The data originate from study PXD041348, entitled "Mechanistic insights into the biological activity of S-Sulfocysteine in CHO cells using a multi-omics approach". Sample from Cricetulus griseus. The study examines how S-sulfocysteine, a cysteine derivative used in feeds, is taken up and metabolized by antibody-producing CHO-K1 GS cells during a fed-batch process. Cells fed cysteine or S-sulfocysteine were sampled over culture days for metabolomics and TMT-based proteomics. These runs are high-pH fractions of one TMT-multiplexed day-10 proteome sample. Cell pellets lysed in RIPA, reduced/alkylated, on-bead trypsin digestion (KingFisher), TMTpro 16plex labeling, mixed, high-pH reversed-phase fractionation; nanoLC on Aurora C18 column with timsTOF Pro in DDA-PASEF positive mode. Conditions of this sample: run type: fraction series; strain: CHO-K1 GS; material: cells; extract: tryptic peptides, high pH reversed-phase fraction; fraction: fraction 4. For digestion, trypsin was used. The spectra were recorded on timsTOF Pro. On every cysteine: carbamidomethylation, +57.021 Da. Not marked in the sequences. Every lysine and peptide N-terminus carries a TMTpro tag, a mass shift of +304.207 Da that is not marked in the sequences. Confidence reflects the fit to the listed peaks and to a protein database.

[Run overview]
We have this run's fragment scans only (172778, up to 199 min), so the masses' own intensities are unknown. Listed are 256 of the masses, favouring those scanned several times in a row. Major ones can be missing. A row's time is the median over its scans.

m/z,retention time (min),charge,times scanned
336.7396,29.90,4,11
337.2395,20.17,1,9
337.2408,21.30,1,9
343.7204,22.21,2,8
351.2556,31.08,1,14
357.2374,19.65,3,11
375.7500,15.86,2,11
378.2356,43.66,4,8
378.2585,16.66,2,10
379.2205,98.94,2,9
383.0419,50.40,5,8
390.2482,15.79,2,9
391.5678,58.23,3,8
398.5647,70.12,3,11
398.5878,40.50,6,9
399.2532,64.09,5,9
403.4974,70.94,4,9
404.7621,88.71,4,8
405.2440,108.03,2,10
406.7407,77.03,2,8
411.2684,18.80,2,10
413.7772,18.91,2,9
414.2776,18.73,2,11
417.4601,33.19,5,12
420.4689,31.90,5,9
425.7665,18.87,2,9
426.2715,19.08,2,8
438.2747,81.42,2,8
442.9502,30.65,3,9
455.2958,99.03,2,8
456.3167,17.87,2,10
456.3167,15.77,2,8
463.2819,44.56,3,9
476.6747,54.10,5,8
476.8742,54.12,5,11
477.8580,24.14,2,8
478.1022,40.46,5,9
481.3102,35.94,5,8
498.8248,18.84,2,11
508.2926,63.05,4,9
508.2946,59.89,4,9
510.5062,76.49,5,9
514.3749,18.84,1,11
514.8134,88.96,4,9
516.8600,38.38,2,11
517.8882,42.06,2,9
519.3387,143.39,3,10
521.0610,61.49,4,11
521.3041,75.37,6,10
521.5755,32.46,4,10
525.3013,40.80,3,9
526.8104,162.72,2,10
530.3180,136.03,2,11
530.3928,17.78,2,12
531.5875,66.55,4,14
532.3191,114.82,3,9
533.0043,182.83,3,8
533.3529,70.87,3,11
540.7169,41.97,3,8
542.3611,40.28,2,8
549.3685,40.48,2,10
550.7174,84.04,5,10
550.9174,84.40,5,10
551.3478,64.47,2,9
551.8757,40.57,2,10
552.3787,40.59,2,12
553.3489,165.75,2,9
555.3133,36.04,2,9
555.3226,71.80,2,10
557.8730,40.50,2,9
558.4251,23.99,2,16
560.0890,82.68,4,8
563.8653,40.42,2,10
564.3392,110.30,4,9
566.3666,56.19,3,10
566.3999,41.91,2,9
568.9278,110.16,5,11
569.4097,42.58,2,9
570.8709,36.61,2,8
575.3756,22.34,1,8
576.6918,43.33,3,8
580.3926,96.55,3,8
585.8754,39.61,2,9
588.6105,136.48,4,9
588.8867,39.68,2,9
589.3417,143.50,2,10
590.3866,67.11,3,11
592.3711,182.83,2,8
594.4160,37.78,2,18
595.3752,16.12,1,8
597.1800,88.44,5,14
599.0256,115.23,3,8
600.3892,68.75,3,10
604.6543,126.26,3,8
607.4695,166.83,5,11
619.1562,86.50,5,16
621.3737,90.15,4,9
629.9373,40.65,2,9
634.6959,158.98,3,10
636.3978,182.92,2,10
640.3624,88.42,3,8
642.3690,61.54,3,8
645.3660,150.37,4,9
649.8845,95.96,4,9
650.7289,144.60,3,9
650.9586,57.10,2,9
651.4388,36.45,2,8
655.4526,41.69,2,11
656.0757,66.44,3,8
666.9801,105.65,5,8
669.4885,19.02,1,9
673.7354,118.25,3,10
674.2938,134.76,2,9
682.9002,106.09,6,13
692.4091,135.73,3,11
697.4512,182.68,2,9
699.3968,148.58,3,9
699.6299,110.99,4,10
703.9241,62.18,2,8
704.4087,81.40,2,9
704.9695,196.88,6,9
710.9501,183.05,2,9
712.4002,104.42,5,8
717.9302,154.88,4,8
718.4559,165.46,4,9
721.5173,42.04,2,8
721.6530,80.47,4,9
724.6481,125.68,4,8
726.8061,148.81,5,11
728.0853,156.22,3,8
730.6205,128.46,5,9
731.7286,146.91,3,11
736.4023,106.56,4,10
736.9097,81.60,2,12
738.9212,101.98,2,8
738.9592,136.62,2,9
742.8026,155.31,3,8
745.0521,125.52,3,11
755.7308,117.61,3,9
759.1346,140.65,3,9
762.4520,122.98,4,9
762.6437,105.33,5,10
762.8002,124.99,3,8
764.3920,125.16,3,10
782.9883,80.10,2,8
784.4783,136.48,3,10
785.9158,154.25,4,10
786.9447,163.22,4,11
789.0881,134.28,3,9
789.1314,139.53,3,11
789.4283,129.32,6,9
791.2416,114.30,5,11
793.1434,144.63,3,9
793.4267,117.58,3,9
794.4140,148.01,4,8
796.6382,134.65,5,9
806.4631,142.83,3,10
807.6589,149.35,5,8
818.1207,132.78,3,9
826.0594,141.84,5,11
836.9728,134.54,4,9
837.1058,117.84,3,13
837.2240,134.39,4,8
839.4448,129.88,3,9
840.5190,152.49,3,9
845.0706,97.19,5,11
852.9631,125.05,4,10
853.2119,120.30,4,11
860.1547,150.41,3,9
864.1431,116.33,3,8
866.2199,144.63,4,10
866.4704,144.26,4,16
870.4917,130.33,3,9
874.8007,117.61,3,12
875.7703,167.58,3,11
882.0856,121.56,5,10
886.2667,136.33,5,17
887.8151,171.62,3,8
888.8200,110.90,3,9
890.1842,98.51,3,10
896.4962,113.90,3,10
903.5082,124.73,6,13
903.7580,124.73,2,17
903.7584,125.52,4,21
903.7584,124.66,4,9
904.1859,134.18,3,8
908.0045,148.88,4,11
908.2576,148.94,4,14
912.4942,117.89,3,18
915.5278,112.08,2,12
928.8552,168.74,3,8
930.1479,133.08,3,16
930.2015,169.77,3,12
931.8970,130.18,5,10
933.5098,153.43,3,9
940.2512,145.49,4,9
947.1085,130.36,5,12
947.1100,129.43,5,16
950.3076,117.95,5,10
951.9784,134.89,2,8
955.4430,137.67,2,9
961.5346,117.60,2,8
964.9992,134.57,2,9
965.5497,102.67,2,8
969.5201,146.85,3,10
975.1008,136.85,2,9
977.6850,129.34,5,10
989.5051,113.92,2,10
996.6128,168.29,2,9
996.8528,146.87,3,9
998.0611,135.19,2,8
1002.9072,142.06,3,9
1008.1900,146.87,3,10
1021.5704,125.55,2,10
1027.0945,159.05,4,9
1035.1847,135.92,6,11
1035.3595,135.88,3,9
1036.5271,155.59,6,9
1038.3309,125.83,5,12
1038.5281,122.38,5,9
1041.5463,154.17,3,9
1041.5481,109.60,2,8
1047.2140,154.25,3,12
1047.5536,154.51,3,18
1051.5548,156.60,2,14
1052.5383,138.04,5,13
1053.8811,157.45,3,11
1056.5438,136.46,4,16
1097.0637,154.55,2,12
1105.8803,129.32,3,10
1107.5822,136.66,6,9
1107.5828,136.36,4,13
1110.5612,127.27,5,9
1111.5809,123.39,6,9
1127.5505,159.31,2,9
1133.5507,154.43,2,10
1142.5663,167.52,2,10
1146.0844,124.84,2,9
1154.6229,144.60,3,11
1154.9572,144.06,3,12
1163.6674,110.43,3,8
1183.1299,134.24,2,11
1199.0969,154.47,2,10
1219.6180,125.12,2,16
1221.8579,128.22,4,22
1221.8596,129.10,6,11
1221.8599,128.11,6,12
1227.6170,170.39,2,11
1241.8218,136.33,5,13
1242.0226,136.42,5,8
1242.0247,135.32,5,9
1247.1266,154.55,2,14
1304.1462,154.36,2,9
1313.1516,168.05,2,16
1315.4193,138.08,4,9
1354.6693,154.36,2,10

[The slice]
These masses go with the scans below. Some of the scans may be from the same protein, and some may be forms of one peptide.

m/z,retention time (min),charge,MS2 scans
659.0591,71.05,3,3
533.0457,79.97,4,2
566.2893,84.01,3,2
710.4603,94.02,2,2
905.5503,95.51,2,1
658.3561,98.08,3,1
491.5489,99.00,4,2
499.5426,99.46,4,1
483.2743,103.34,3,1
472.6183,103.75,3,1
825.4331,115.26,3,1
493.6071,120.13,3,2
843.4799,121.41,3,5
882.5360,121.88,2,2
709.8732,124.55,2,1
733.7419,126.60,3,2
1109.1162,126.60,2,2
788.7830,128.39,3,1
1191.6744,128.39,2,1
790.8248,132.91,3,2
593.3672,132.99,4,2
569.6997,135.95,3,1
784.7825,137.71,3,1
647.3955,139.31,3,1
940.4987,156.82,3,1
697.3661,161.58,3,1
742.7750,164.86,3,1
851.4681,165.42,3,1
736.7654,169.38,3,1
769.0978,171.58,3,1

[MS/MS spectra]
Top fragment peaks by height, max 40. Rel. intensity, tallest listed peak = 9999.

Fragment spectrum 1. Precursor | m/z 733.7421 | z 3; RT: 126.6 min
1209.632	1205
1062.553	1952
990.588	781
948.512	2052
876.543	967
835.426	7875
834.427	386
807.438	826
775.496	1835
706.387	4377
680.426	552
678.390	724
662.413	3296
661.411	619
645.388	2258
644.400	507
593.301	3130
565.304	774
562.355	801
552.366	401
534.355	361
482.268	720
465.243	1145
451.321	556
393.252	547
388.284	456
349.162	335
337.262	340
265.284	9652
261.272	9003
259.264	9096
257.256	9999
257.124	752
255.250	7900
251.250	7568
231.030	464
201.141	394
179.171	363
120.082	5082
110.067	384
Matched peaks: no ion series assigned
Call: unassigned

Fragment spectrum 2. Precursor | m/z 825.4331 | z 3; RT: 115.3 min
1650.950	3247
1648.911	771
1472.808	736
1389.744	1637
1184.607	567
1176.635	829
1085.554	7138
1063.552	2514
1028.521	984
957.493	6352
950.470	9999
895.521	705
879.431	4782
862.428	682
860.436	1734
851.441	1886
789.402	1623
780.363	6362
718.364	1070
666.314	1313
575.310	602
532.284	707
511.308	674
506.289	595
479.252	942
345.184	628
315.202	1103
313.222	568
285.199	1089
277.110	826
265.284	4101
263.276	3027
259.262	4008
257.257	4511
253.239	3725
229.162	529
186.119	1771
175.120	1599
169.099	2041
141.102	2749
Matched peaks:
y1 +R: 175.120
y7: 718.364
y8 +A: 789.402
y9 +A: 860.436
y10 +P: 957.493
y10^2: 479.252
y11 +A: 1028.521
y12 +G: 1085.554
y13 +V: 1184.607
b2 +SN: 506.289
b3 +C: 666.314
b4 +N: 780.363
b5 +V: 879.431
b6 +A: 950.470
b7 +I: 1063.552
b8 +I: 1176.635
b10 +NV: 1389.744
a5: 851.441
int(AP-28): 141.102
int(AP): 169.099
Call: SNCNVAIINVGAPAAGMNAAVR (confidence 99%)

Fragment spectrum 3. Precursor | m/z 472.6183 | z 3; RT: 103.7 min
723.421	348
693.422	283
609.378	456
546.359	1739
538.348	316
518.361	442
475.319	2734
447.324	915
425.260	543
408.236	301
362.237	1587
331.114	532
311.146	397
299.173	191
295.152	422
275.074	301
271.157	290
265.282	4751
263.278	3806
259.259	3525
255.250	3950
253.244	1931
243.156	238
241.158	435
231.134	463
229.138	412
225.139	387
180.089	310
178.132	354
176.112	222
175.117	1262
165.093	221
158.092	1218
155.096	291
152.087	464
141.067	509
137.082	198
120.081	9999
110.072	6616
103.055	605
Matched peaks:
y1 +R: 175.117
y3 +IH: 425.260
y4 +L: 538.348
y5 +A: 609.378
y6 +N: 723.421
b1 +G: 362.237
b2 +L: 475.319
b3 +A: 546.359
b4 +F: 693.422
y1-17: 158.092
y2-17: 295.152
y3-17: 408.236
a2: 447.324
a3: 518.361
immonium H: 110.072
immonium F: 120.081
Call: GLAFNALIHR (confidence 99%)

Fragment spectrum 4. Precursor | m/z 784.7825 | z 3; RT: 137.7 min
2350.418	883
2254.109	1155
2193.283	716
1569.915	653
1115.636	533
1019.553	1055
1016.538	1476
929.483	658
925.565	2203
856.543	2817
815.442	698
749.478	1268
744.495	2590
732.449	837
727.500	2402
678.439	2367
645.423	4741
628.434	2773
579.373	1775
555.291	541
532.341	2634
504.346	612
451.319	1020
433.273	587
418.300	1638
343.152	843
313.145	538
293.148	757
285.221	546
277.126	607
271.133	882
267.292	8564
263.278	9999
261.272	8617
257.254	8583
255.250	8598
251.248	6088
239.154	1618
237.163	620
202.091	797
Matched peaks:
y1 +K: 451.319
y2 +Q: 579.373
y3 +V: 678.439
y4 +A: 749.478
b1 +L: 418.300
b3 +PL: 628.434
b4 +V: 727.500
b5 +E: 856.543
b7 +CV: 1115.636
y4-17: 732.449
Call: LPLVECVQMTQAVQK (confidence 99%)

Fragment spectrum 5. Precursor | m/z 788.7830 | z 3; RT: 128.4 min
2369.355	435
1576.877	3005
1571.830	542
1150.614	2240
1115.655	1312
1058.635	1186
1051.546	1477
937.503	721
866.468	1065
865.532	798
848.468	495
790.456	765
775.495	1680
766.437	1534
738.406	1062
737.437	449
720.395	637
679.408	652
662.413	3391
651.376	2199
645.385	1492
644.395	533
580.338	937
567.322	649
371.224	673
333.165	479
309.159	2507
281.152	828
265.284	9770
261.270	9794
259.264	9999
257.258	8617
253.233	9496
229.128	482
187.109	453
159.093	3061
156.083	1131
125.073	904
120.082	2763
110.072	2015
Matched peaks:
y3 +QT[-18.0106]K: 662.413
y4 +I: 775.495
y6 +PW: 1058.635
y7 +G: 1115.655
b2 +QF: 580.338
b3 +A: 651.376
b4 +S: 738.406
b5 +Q: 866.468
b6 +A: 937.503
b7 +N: 1051.546
b8 +V: 1150.614
y3-18: 644.395
y3-17: 645.385
b4-18: 720.395
b5-18: 848.468
b12-18: 1571.830
immonium F: 120.082
immonium W: 159.093
Call: QFASQANVVGPWIQT[-18.0106]K (confidence 90%)

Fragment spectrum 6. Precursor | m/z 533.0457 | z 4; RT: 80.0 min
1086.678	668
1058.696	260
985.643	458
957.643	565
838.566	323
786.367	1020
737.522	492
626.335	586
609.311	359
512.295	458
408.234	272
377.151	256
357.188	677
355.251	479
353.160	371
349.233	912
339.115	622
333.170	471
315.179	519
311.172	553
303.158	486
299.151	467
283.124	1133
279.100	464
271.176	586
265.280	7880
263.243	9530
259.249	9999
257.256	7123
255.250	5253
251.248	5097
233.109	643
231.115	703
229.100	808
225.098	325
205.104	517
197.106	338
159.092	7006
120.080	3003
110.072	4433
Matched peaks:
y4: 512.295
y5 +N: 626.335
y6 +C: 786.367
b1 +K: 737.522
b2 +T: 838.566
b3 +F: 985.643
b4 +T: 1086.678
y2-17: 271.176
y3-17: 408.234
y5-17: 609.311
a3: 957.643
immonium H: 110.072
immonium F: 120.080
immonium W: 159.092
Call: KTFTAWCNSHLR (confidence 99%)

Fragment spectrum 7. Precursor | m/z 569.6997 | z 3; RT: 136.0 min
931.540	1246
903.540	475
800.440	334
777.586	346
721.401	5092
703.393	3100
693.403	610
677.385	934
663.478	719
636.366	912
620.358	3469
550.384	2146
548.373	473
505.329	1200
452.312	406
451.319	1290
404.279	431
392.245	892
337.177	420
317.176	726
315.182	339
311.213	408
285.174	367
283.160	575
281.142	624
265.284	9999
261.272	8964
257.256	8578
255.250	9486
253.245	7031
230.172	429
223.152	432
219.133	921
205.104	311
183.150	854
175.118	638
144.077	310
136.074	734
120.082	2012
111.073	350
Matched peaks:
y1 +K: 451.319
y2 +V: 550.384
y3 +L: 663.478
b1 +S: 392.245
b2 +L: 505.329
b3 +D: 620.358
b4 +T: 721.401
b6 +PI: 931.540
b4-18: 703.393
b5-18: 800.440
a6: 903.540
Call: SLDTPIILVK (confidence 99%)

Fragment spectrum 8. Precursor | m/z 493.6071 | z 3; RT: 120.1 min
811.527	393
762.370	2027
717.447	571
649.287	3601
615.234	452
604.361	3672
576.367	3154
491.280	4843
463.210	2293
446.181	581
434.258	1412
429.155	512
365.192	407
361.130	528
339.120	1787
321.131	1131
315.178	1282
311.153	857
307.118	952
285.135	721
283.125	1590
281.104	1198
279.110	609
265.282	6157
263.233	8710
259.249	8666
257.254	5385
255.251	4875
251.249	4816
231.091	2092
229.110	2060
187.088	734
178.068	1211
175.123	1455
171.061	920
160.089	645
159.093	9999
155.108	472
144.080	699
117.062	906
Matched peaks:
y3 +CQR: 463.210
y4 +W: 649.287
y5 +L: 762.370
b1 +E: 434.258
b2 +G: 491.280
b3 +L: 604.361
b4 +L: 717.447
y3-17: 446.181
a3: 576.367
immonium W: 159.093
Call: EGLLLWCQR (confidence 99%)

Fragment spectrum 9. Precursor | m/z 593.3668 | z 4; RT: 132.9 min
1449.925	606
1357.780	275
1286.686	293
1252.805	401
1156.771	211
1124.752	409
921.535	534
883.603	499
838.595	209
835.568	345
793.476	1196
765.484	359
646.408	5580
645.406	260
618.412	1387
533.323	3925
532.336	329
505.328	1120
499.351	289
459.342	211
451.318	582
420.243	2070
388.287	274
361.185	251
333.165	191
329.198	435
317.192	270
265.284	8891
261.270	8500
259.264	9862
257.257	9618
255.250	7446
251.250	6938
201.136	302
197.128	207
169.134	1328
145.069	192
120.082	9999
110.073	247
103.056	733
Matched peaks:
y1 +K: 451.318
y4 +QLK: 1124.752
y7 +PVE: 1449.925
b1 +D: 420.243
b2 +L: 533.323
b3 +L: 646.408
b4 +F: 793.476
b5 +Q: 921.535
a2: 505.328
a3: 618.412
a4: 765.484
immonium F: 120.082
Call: DLLFQPVEQLKK (confidence 99%)

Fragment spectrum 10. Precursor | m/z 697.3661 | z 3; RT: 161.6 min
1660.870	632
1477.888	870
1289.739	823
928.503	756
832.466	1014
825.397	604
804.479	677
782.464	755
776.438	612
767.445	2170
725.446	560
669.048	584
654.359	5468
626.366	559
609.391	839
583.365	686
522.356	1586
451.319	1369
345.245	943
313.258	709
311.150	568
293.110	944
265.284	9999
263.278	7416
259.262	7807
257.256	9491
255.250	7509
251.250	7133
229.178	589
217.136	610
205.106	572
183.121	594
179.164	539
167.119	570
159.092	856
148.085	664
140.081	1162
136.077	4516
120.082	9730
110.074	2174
Matched peaks:
y1 +K: 451.319
y2 +A: 522.356
b3 +MFA: 654.359
b4 +I: 767.445
a3: 626.366
immonium F: 120.082
immonium Y: 136.077
Call: MFAIYDGFDGFAK (confidence 90%)

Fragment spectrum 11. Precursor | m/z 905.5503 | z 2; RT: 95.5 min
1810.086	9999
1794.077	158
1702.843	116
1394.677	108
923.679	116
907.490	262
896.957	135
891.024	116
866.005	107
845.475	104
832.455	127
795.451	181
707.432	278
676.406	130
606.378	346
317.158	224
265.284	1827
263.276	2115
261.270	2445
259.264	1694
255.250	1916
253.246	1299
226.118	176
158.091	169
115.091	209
Matched peaks:
b3 +TTV: 606.378
b4 +T: 707.432
prec: 1810.086
Call: TTVTPQIINSK (confidence 45%) or anything else (confidence 55%)

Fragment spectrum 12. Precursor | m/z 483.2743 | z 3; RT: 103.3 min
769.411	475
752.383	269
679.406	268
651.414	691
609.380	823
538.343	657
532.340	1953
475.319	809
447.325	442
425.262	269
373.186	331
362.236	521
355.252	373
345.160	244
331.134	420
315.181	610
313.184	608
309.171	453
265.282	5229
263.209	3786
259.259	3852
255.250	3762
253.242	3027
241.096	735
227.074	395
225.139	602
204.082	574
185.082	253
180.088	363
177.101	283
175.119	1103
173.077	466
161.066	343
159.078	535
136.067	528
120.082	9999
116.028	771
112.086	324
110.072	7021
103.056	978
Matched peaks:
y1 +R: 175.119
y3 +IH: 425.262
y4 +L: 538.343
y5 +A: 609.380
y6 +C: 769.411
b1 +G: 362.236
b2 +L: 475.319
b3 +G: 532.340
b4 +F: 679.406
y6-17: 752.383
a2: 447.325
a4: 651.414
int(CAL): 345.160
immonium H: 110.072
immonium R-17: 112.086
immonium F: 120.082
Call: GLGFCALIHR (confidence 99%)

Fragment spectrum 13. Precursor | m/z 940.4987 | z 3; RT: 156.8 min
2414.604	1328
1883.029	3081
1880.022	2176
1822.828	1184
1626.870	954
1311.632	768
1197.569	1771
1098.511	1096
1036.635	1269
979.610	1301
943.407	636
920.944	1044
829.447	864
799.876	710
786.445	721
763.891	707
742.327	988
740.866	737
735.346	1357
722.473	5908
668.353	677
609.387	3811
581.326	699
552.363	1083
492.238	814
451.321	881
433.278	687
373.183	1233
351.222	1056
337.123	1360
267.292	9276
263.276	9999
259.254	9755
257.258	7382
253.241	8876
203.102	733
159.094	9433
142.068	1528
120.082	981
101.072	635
Matched peaks:
y1 +K: 451.321
y2 +T: 552.363
y3 +G: 609.387
y4 +L: 722.473
y7 +GSI: 979.610
y8 +G: 1036.635
b2 +EF: 581.326
b3 +S: 668.353
b6 +WED: 1098.511
b7 +V: 1197.569
b9 +GG: 1311.632
b14-18: 1822.828
immonium Q: 101.072
immonium F: 120.082
immonium W: 159.094
Call: EFSWEDVGGWTGQGGSILGTK (confidence 90%)

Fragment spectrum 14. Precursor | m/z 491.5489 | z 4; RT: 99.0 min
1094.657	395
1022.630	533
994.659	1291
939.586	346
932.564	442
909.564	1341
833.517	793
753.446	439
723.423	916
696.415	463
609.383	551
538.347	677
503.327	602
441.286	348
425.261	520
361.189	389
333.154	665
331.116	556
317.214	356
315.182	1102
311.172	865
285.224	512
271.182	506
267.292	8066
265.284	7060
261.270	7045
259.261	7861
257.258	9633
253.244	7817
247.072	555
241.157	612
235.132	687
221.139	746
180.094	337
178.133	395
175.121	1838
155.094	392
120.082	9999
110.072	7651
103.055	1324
Relative to scan 3, the neutral mass is about 547.33 Da heavier. The peaks in common include scan 3's y1, y3, y4, y5 and y6. Moved by the same mass: that scan's b1 to 909.564 (b3 here), b2 to 1022.630 (b4 here).
Matched peaks:
y1 +R: 175.121
y3 +IH: 425.261
y4 +L: 538.347
y5 +A: 609.383
y6 +N: 723.423
b3 +KDG: 909.564
b4 +L: 1022.630
a4: 994.659
int(AFN): 333.154
immonium H: 110.072
immonium F: 120.082
Call: KDGLAFNALIHR (confidence 90%)

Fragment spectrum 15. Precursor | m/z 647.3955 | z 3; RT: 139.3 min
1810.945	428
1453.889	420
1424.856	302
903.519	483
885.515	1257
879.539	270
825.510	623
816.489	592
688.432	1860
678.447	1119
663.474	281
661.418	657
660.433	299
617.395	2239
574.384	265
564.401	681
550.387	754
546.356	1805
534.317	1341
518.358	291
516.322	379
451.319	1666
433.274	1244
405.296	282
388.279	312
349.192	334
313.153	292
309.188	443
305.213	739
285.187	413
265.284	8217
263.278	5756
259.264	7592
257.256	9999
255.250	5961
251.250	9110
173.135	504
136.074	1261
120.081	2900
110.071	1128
Matched peaks:
y1 +K: 451.319
y2 +L: 564.401
y3 +N: 678.447
y4 +F: 825.510
b1 +Q: 433.274
b2 +L: 546.356
b3 +A: 617.395
b4 +A: 688.432
b5 +Q: 816.489
b6 +S: 903.519
y3-18: 660.433
y3-17: 661.418
b6-18: 885.515
a2: 518.358
immonium F: 120.081
whole tag: 305.213
Call: QLAAQSLVFNLK (confidence 99%)

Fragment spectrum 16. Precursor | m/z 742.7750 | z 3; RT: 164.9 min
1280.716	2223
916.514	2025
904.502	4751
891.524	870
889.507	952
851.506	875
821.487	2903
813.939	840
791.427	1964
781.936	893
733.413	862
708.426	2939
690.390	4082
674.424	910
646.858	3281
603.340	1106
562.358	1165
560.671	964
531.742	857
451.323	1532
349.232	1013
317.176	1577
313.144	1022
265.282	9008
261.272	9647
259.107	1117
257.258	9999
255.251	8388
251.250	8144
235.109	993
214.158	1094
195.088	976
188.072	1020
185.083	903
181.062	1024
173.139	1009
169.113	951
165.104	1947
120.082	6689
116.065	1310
Matched peaks:
y1 +K: 451.323
y3 +QE: 708.426
b4: 791.427
b5 +L: 904.502
y2-18: 562.358
immonium F: 120.082
Call: QQETLFQLLIQEK (confidence 90%)

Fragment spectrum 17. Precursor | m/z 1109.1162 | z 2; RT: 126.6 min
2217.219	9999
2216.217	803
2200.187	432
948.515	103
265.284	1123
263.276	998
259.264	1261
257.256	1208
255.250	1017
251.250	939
Matched peaks:
b5: 948.515
prec: 2217.219
Call: CQLEINFNTLQTK (confidence 60%) or anything else (confidence 40%)

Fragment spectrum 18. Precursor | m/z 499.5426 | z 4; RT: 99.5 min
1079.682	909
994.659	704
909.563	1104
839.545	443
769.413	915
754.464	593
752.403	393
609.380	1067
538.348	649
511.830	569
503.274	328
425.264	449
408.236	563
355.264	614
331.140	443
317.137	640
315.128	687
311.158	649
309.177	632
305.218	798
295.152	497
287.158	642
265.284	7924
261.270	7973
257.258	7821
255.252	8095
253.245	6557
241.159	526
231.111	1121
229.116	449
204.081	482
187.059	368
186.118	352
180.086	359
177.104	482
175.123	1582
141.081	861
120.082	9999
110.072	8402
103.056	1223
Compared with scan 12, the neutral mass is about 547.34 Da heavier. The peaks in common include scan 12's y3, y4, y5 and y6. Moved by the same mass: that scan's b1 to 909.563 (b3 here), b3 to 1079.682 (b5 here).
Matched peaks:
y3 +IHR: 425.264
y4 +L: 538.348
y5 +A: 609.380
y6 +C: 769.413
b3 +KDG: 909.563
b4^2 +L: 511.830
b5 +G: 1079.682
y2-17: 295.152
y3-17: 408.236
immonium H: 110.072
immonium F: 120.082
whole tag: 305.218
Call: KDGLGFCALIHR (confidence 98%)

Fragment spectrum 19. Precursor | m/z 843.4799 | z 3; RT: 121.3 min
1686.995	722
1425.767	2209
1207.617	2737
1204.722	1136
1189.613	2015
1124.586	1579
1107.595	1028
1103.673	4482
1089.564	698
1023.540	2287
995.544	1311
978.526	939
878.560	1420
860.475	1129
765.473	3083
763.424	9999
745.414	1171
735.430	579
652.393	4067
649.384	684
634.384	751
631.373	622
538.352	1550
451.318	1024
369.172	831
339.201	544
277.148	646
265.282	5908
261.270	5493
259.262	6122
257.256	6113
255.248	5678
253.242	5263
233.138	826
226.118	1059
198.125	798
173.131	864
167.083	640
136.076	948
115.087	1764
Matched peaks:
y1 +K: 451.318
y2 +S: 538.352
y3 +N: 652.393
y4 +I: 765.473
y5 +I: 878.560
y7 +PQ: 1103.673
y8 +T: 1204.722
b4: 649.384
b5 +N: 763.424
b6 +P: 860.475
b7 +Y: 1023.540
b8 +T: 1124.586
y3-18: 634.384
b4-18: 631.373
b5-18: 745.414
b9-18: 1207.617
a5: 735.430
a7: 995.544
int(PQ-28): 198.125
int(PQ): 226.118
int(PQI): 339.201
immonium Y: 136.076
Call: LSGSNPYTTVTPQIINSK (confidence 99%)

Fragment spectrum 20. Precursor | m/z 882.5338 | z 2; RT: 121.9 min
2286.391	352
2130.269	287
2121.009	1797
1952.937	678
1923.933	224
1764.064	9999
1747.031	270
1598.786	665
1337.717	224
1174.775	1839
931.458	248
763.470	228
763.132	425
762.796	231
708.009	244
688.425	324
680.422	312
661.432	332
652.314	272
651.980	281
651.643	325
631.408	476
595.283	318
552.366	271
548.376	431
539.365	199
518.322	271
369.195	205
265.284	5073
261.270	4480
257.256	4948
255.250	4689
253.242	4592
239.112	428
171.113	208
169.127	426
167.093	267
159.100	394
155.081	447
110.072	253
Matched peaks:
y2 +TK: 552.366
y3 +Q: 680.422
b2 +NV: 518.322
b3 +I: 631.408
b4 +G: 688.425
prec: 1764.064
Call: NVIGPWIQTK (confidence 50%) or anything else (confidence 50%)

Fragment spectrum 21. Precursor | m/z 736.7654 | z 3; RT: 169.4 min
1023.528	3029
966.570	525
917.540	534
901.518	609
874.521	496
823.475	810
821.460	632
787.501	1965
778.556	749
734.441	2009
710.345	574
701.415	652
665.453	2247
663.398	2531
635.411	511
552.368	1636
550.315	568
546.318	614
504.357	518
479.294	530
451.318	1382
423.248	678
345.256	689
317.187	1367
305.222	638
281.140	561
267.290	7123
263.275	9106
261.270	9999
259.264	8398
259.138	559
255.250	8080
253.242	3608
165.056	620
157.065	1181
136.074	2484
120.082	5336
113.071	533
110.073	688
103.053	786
Matched peaks:
y1 +K: 451.318
y2 +T: 552.368
y3 +I: 665.453
b3 +ASS: 550.315
b4 +L: 663.398
b5 +A: 734.441
b6 +S: 821.460
b8 +SD: 1023.528
immonium F: 120.082
Call: ASSLASSDIFFLITK (confidence 99%)

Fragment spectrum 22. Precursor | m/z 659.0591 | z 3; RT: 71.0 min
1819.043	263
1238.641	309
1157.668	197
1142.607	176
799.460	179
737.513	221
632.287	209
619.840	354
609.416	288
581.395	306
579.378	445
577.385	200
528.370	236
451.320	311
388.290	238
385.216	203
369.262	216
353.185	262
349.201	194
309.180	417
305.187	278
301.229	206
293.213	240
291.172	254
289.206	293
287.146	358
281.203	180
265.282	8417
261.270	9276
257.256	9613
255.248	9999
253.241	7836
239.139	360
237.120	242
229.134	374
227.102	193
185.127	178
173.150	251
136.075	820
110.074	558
Matched peaks:
y1 +K: 451.320
y2 +Q: 579.378
y4 +GY: 799.460
y8: 1238.641
y8^2: 619.840
b1 +K: 737.513
b1^2: 369.262
immonium Y: 136.075
Call: KPPMNGYQK (confidence 90%)

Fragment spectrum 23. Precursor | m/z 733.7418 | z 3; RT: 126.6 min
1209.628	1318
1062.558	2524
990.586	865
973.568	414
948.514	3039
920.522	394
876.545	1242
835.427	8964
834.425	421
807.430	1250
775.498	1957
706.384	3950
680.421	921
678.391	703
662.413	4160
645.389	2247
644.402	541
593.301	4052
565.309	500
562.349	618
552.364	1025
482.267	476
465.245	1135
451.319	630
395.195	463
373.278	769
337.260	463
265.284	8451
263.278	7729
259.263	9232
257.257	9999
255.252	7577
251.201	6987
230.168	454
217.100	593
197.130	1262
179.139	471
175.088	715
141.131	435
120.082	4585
Matched peaks: no ion series assigned
Call: not identified

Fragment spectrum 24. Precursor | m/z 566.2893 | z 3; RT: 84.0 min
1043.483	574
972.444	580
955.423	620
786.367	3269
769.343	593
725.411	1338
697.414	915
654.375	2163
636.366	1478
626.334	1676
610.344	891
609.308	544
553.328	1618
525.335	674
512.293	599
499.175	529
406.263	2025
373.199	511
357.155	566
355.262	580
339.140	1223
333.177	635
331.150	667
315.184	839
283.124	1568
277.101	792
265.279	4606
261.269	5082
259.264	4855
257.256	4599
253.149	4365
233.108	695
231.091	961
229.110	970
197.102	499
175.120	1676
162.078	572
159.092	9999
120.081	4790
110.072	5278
Relative to scan 6, this peptide measures about 432.31 Da lighter. The peaks in common include that scan's y4, y5 and y6. Shifted by that mass: scan 6's b2 to 406.263 (b1 here), b3 to 553.328 (b2 here), b4 to 654.375 (b3 here).
Matched peaks:
y1 +R: 175.120
y4 +SHL: 512.293
y5 +N: 626.334
y6 +C: 786.367
y7 +W: 972.444
y8 +A: 1043.483
b1 +T: 406.263
b2 +F: 553.328
b3 +T: 654.375
b4 +A: 725.411
y5-17: 609.308
y6-17: 769.343
y7-17: 955.423
b3-18: 636.366
a2: 525.335
a4: 697.414
int(NSH): 339.140
immonium H: 110.072
immonium F: 120.081
immonium W: 159.092
Call: TFTAWCNSHLR (confidence 99%)

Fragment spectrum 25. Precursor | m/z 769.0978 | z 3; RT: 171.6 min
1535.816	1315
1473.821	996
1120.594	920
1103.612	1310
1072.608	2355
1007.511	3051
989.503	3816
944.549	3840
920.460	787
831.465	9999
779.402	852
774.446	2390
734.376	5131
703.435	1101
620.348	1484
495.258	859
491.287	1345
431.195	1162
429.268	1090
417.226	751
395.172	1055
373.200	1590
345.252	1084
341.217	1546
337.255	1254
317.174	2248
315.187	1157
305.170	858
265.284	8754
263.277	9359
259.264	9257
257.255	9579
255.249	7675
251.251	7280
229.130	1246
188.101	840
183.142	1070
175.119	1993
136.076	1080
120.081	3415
Matched peaks:
y1 +R: 175.119
y8: 774.446
y9 +G: 831.465
y10 +I: 944.549
y11 +Q: 1072.608
b1 +W: 491.287
b3 +EN: 734.376
b6 +VSS: 1007.511
b7 +I: 1120.594
y2-17: 229.130
b6-18: 989.503
Call: WENVSSILQIGGTIIGSAR (confidence 99%)

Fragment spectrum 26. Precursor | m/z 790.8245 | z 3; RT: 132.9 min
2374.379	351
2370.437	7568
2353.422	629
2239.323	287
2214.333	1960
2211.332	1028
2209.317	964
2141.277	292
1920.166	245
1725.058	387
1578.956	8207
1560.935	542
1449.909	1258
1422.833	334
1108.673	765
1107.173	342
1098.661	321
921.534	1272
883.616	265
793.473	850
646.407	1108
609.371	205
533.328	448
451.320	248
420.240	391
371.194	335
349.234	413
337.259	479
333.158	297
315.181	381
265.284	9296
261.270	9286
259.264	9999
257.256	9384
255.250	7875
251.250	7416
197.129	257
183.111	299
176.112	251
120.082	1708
The same neutral mass as scan 9, at another charge and at about the same time. Shared peaks include scan 9's b1, b2, b3, b4, b5, y1 and y7.
Matched peaks:
y1 +K: 451.320
y2 +K: 883.616
y7: 1449.909
y9 +FQ: 1725.058
b1 +D: 420.240
b2 +L: 533.328
b3 +L: 646.407
b4 +F: 793.473
b5 +Q: 921.534
b11: 1920.166
y8-17: 1560.935
prec: 2370.437
immonium F: 120.082
Call: DLLFQPVEQLKK (confidence 90%)

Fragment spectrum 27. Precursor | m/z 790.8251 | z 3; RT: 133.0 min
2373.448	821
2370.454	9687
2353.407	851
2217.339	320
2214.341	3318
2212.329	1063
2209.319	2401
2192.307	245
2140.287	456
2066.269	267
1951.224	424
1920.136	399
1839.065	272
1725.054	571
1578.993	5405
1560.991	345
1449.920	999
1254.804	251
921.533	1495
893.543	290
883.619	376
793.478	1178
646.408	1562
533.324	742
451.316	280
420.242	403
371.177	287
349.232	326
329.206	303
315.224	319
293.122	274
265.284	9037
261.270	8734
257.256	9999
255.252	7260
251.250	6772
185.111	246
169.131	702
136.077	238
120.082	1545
The same precursor as scan 26 and at about the same time. The peaks in common include that scan's b3, b4, b5, b11, y1, y2, y7 and y9.
Matched peaks:
y1 +K: 451.316
y2 +K: 883.619
y7: 1449.920
y9 +FQ: 1725.054
y11 +LL: 1951.224
b1 +D: 420.242
b2 +L: 533.324
b3 +L: 646.408
b4 +F: 793.478
b5 +Q: 921.533
b11: 1920.136
a5: 893.543
prec: 2370.454
immonium F: 120.082
Call: DLLFQPVEQLKK (confidence 90%)

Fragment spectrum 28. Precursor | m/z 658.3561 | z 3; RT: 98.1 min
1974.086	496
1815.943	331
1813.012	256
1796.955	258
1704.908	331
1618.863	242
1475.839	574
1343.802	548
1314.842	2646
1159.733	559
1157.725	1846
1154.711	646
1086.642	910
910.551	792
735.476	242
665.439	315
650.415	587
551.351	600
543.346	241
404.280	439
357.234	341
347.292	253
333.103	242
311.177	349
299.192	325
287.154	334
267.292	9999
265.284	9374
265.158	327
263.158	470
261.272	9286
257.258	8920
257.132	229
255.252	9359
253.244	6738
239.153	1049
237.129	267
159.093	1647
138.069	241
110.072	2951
Matched peaks:
b5: 1157.725
b6 +W: 1343.802
b9 +CNS: 1704.908
immonium H: 110.072
immonium W: 159.093
Call: KTFTAWCNSHL (confidence 45%) or anything else (confidence 55%)

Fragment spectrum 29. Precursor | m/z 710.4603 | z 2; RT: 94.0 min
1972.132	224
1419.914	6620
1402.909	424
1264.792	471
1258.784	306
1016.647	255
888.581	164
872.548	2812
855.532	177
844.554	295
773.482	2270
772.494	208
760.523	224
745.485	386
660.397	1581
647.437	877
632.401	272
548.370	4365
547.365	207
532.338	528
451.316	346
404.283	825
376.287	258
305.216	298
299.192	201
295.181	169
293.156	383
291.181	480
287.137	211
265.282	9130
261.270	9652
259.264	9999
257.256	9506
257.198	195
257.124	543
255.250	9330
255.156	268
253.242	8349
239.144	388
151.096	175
Matched peaks:
y1 +K: 451.316
y2 +P: 548.370
y3 +V: 647.437
y4 +L: 760.523
y5 +Q: 888.581
y6 +Q: 1016.647
b1 +V: 404.283
b2 +Q: 532.338
b3 +Q: 660.397
b4 +L: 773.482
b5 +V: 872.548
b5-17: 855.532
a1: 376.287
a3: 632.401
a4: 745.485
a5: 844.554
prec: 1419.914
Call: VQQLVPK (confidence 99%)

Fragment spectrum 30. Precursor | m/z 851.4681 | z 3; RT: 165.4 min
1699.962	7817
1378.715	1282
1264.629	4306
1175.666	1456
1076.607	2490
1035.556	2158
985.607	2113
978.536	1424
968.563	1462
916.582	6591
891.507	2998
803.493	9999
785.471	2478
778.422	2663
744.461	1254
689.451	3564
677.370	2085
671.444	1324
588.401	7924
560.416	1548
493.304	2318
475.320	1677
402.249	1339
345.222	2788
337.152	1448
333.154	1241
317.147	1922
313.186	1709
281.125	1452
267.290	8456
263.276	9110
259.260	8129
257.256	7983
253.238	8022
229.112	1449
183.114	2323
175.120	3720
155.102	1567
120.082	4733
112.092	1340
Matched peaks:
y1 +R: 175.120
y6: 677.370
y7 +T: 778.422
y8 +L: 891.507
y9 +S: 978.536
y10 +G: 1035.556
y13 +GGD: 1264.629
b2 +LG: 475.320
b3 +I: 588.401
b4 +T: 689.451
b5 +N: 803.493
b6 +L: 916.582
b7 +C: 1076.607
b8 +V: 1175.666
b4-18: 671.444
a3: 560.416
immonium F: 120.082
Call: LGITNLCVIGGDGSLTGANIFR (confidence 99%)

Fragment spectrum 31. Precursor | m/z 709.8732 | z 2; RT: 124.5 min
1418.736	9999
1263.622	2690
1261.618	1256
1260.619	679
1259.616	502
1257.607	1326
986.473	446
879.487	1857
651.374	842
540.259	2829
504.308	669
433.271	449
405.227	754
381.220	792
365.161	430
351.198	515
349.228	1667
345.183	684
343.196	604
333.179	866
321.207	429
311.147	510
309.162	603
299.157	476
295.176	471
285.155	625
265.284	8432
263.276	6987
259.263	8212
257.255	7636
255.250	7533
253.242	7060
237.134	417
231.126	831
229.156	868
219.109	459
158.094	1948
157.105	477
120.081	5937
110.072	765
Matched peaks:
y4: 540.259
y8: 986.473
b1 +Q: 433.271
b2 +A: 504.308
b3 +F: 651.374
b5 +ID: 879.487
y1-17: 158.094
prec: 1418.736
immonium F: 120.081
Call: QAFIDFMSR (confidence 60%) or anything else (confidence 40%)

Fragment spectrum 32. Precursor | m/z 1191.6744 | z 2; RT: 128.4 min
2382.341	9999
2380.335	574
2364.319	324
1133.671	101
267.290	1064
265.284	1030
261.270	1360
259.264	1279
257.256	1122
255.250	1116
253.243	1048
Matched peaks:
y7: 1133.671
prec: 2382.341
Call: QFASQANVVGPWIQTK (confidence 60%) or anything else (confidence 40%)

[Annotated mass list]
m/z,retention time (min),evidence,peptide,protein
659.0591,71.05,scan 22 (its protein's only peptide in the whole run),KPPMNGYQK,UBF1 (rests on one peptide)
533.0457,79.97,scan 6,KTFTAWCNSHLR,Actn1
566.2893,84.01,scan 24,TFTAWCNSHLR,Actn1
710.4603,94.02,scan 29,VQQLVPK,a variant or close relative of Actn1
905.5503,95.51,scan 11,TTVTPQIINSK (only a guess),"a variant or close relative of Actn1, if the peptide is right"
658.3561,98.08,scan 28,KTFTAWCNSHL (only a guess),"Actn1, if the peptide is right"
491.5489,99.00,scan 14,KDGLAFNALIHR,a variant or close relative of Actn1
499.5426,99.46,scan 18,KDGLGFCALIHR,Actn1
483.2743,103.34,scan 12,GLGFCALIHR,Actn1
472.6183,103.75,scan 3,GLAFNALIHR,a variant or close relative of Actn1
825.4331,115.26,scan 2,SNCNVAIINVGAPAAGMNAAVR,Pfkp
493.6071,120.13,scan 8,EGLLLWCQR,Actn1
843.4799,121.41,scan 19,LSGSNPYTTVTPQIINSK,a variant or close relative of Actn1
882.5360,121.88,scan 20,NVIGPWIQTK (only a guess),"Actn1, if the peptide is right"
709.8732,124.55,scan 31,QAFIDFMSR (uncertain),"Actn1, if the peptide is right"
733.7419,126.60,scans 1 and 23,unknown,-
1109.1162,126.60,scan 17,CQLEINFNTLQTK (uncertain),"Actn1, if the peptide is right"
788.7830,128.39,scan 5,QFASQANVVGPWIQT[-18.0106]K,a variant or close relative of Actn1
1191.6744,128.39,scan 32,QFASQANVVGPWIQTK (uncertain),"a variant or close relative of Actn1, if the peptide is right"
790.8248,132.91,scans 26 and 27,DLLFQPVEQLKK,Pfkp
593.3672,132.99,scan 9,DLLFQPVEQLKK,Pfkp
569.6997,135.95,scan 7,SLDTPIILVK,Vill
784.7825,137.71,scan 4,LPLVECVQMTQAVQK,Pfkp
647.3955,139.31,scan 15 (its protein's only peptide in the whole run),QLAAQSLVFNLK,Adipolin (A0A061IIQ2) (rests on one peptide)
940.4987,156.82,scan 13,EFSWEDVGGWTGQGGSILGTK,Pfkp
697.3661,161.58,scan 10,MFAIYDGFDGFAK,Pfkp
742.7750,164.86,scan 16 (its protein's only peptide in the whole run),QQETLFQLLIQEK,Inositol polyphosphate 1-phosphatase (A0A9J7FBF3) (rests on one peptide)
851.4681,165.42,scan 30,LGITNLCVIGGDGSLTGANIFR,Pfkp
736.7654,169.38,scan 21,ASSLASSDIFFLITK,Vill
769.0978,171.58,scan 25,WENVSSILQIGGTIIGSAR,Pfkp

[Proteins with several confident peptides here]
- Scans 2, 4, 9, 10, 13, 25, 26, 27 and 30: 7 peptides of ATP-dependent 6-phosphofructokinase (Pfkp, G3GR86). These scans cover residues 79-97, 117-138, 355-369, 409-430, 443-455, 460-480 and 726-737 of its 793 residues.
- Scans 3, 5, 6, 8, 12, 14, 18, 19, 24 and 29: 10 peptides of Actinin, alpha 1 (Actn1, A0A8C2M8H1) or of its close relatives. Scans 11, 17, 20, 28, 31 and 32 may belong here too.
- Scans 7 and 21: 2 peptides of Villin-like (Vill, A0A8C2QML3). These scans cover residues 530-544 and 682-691 of its 859 residues.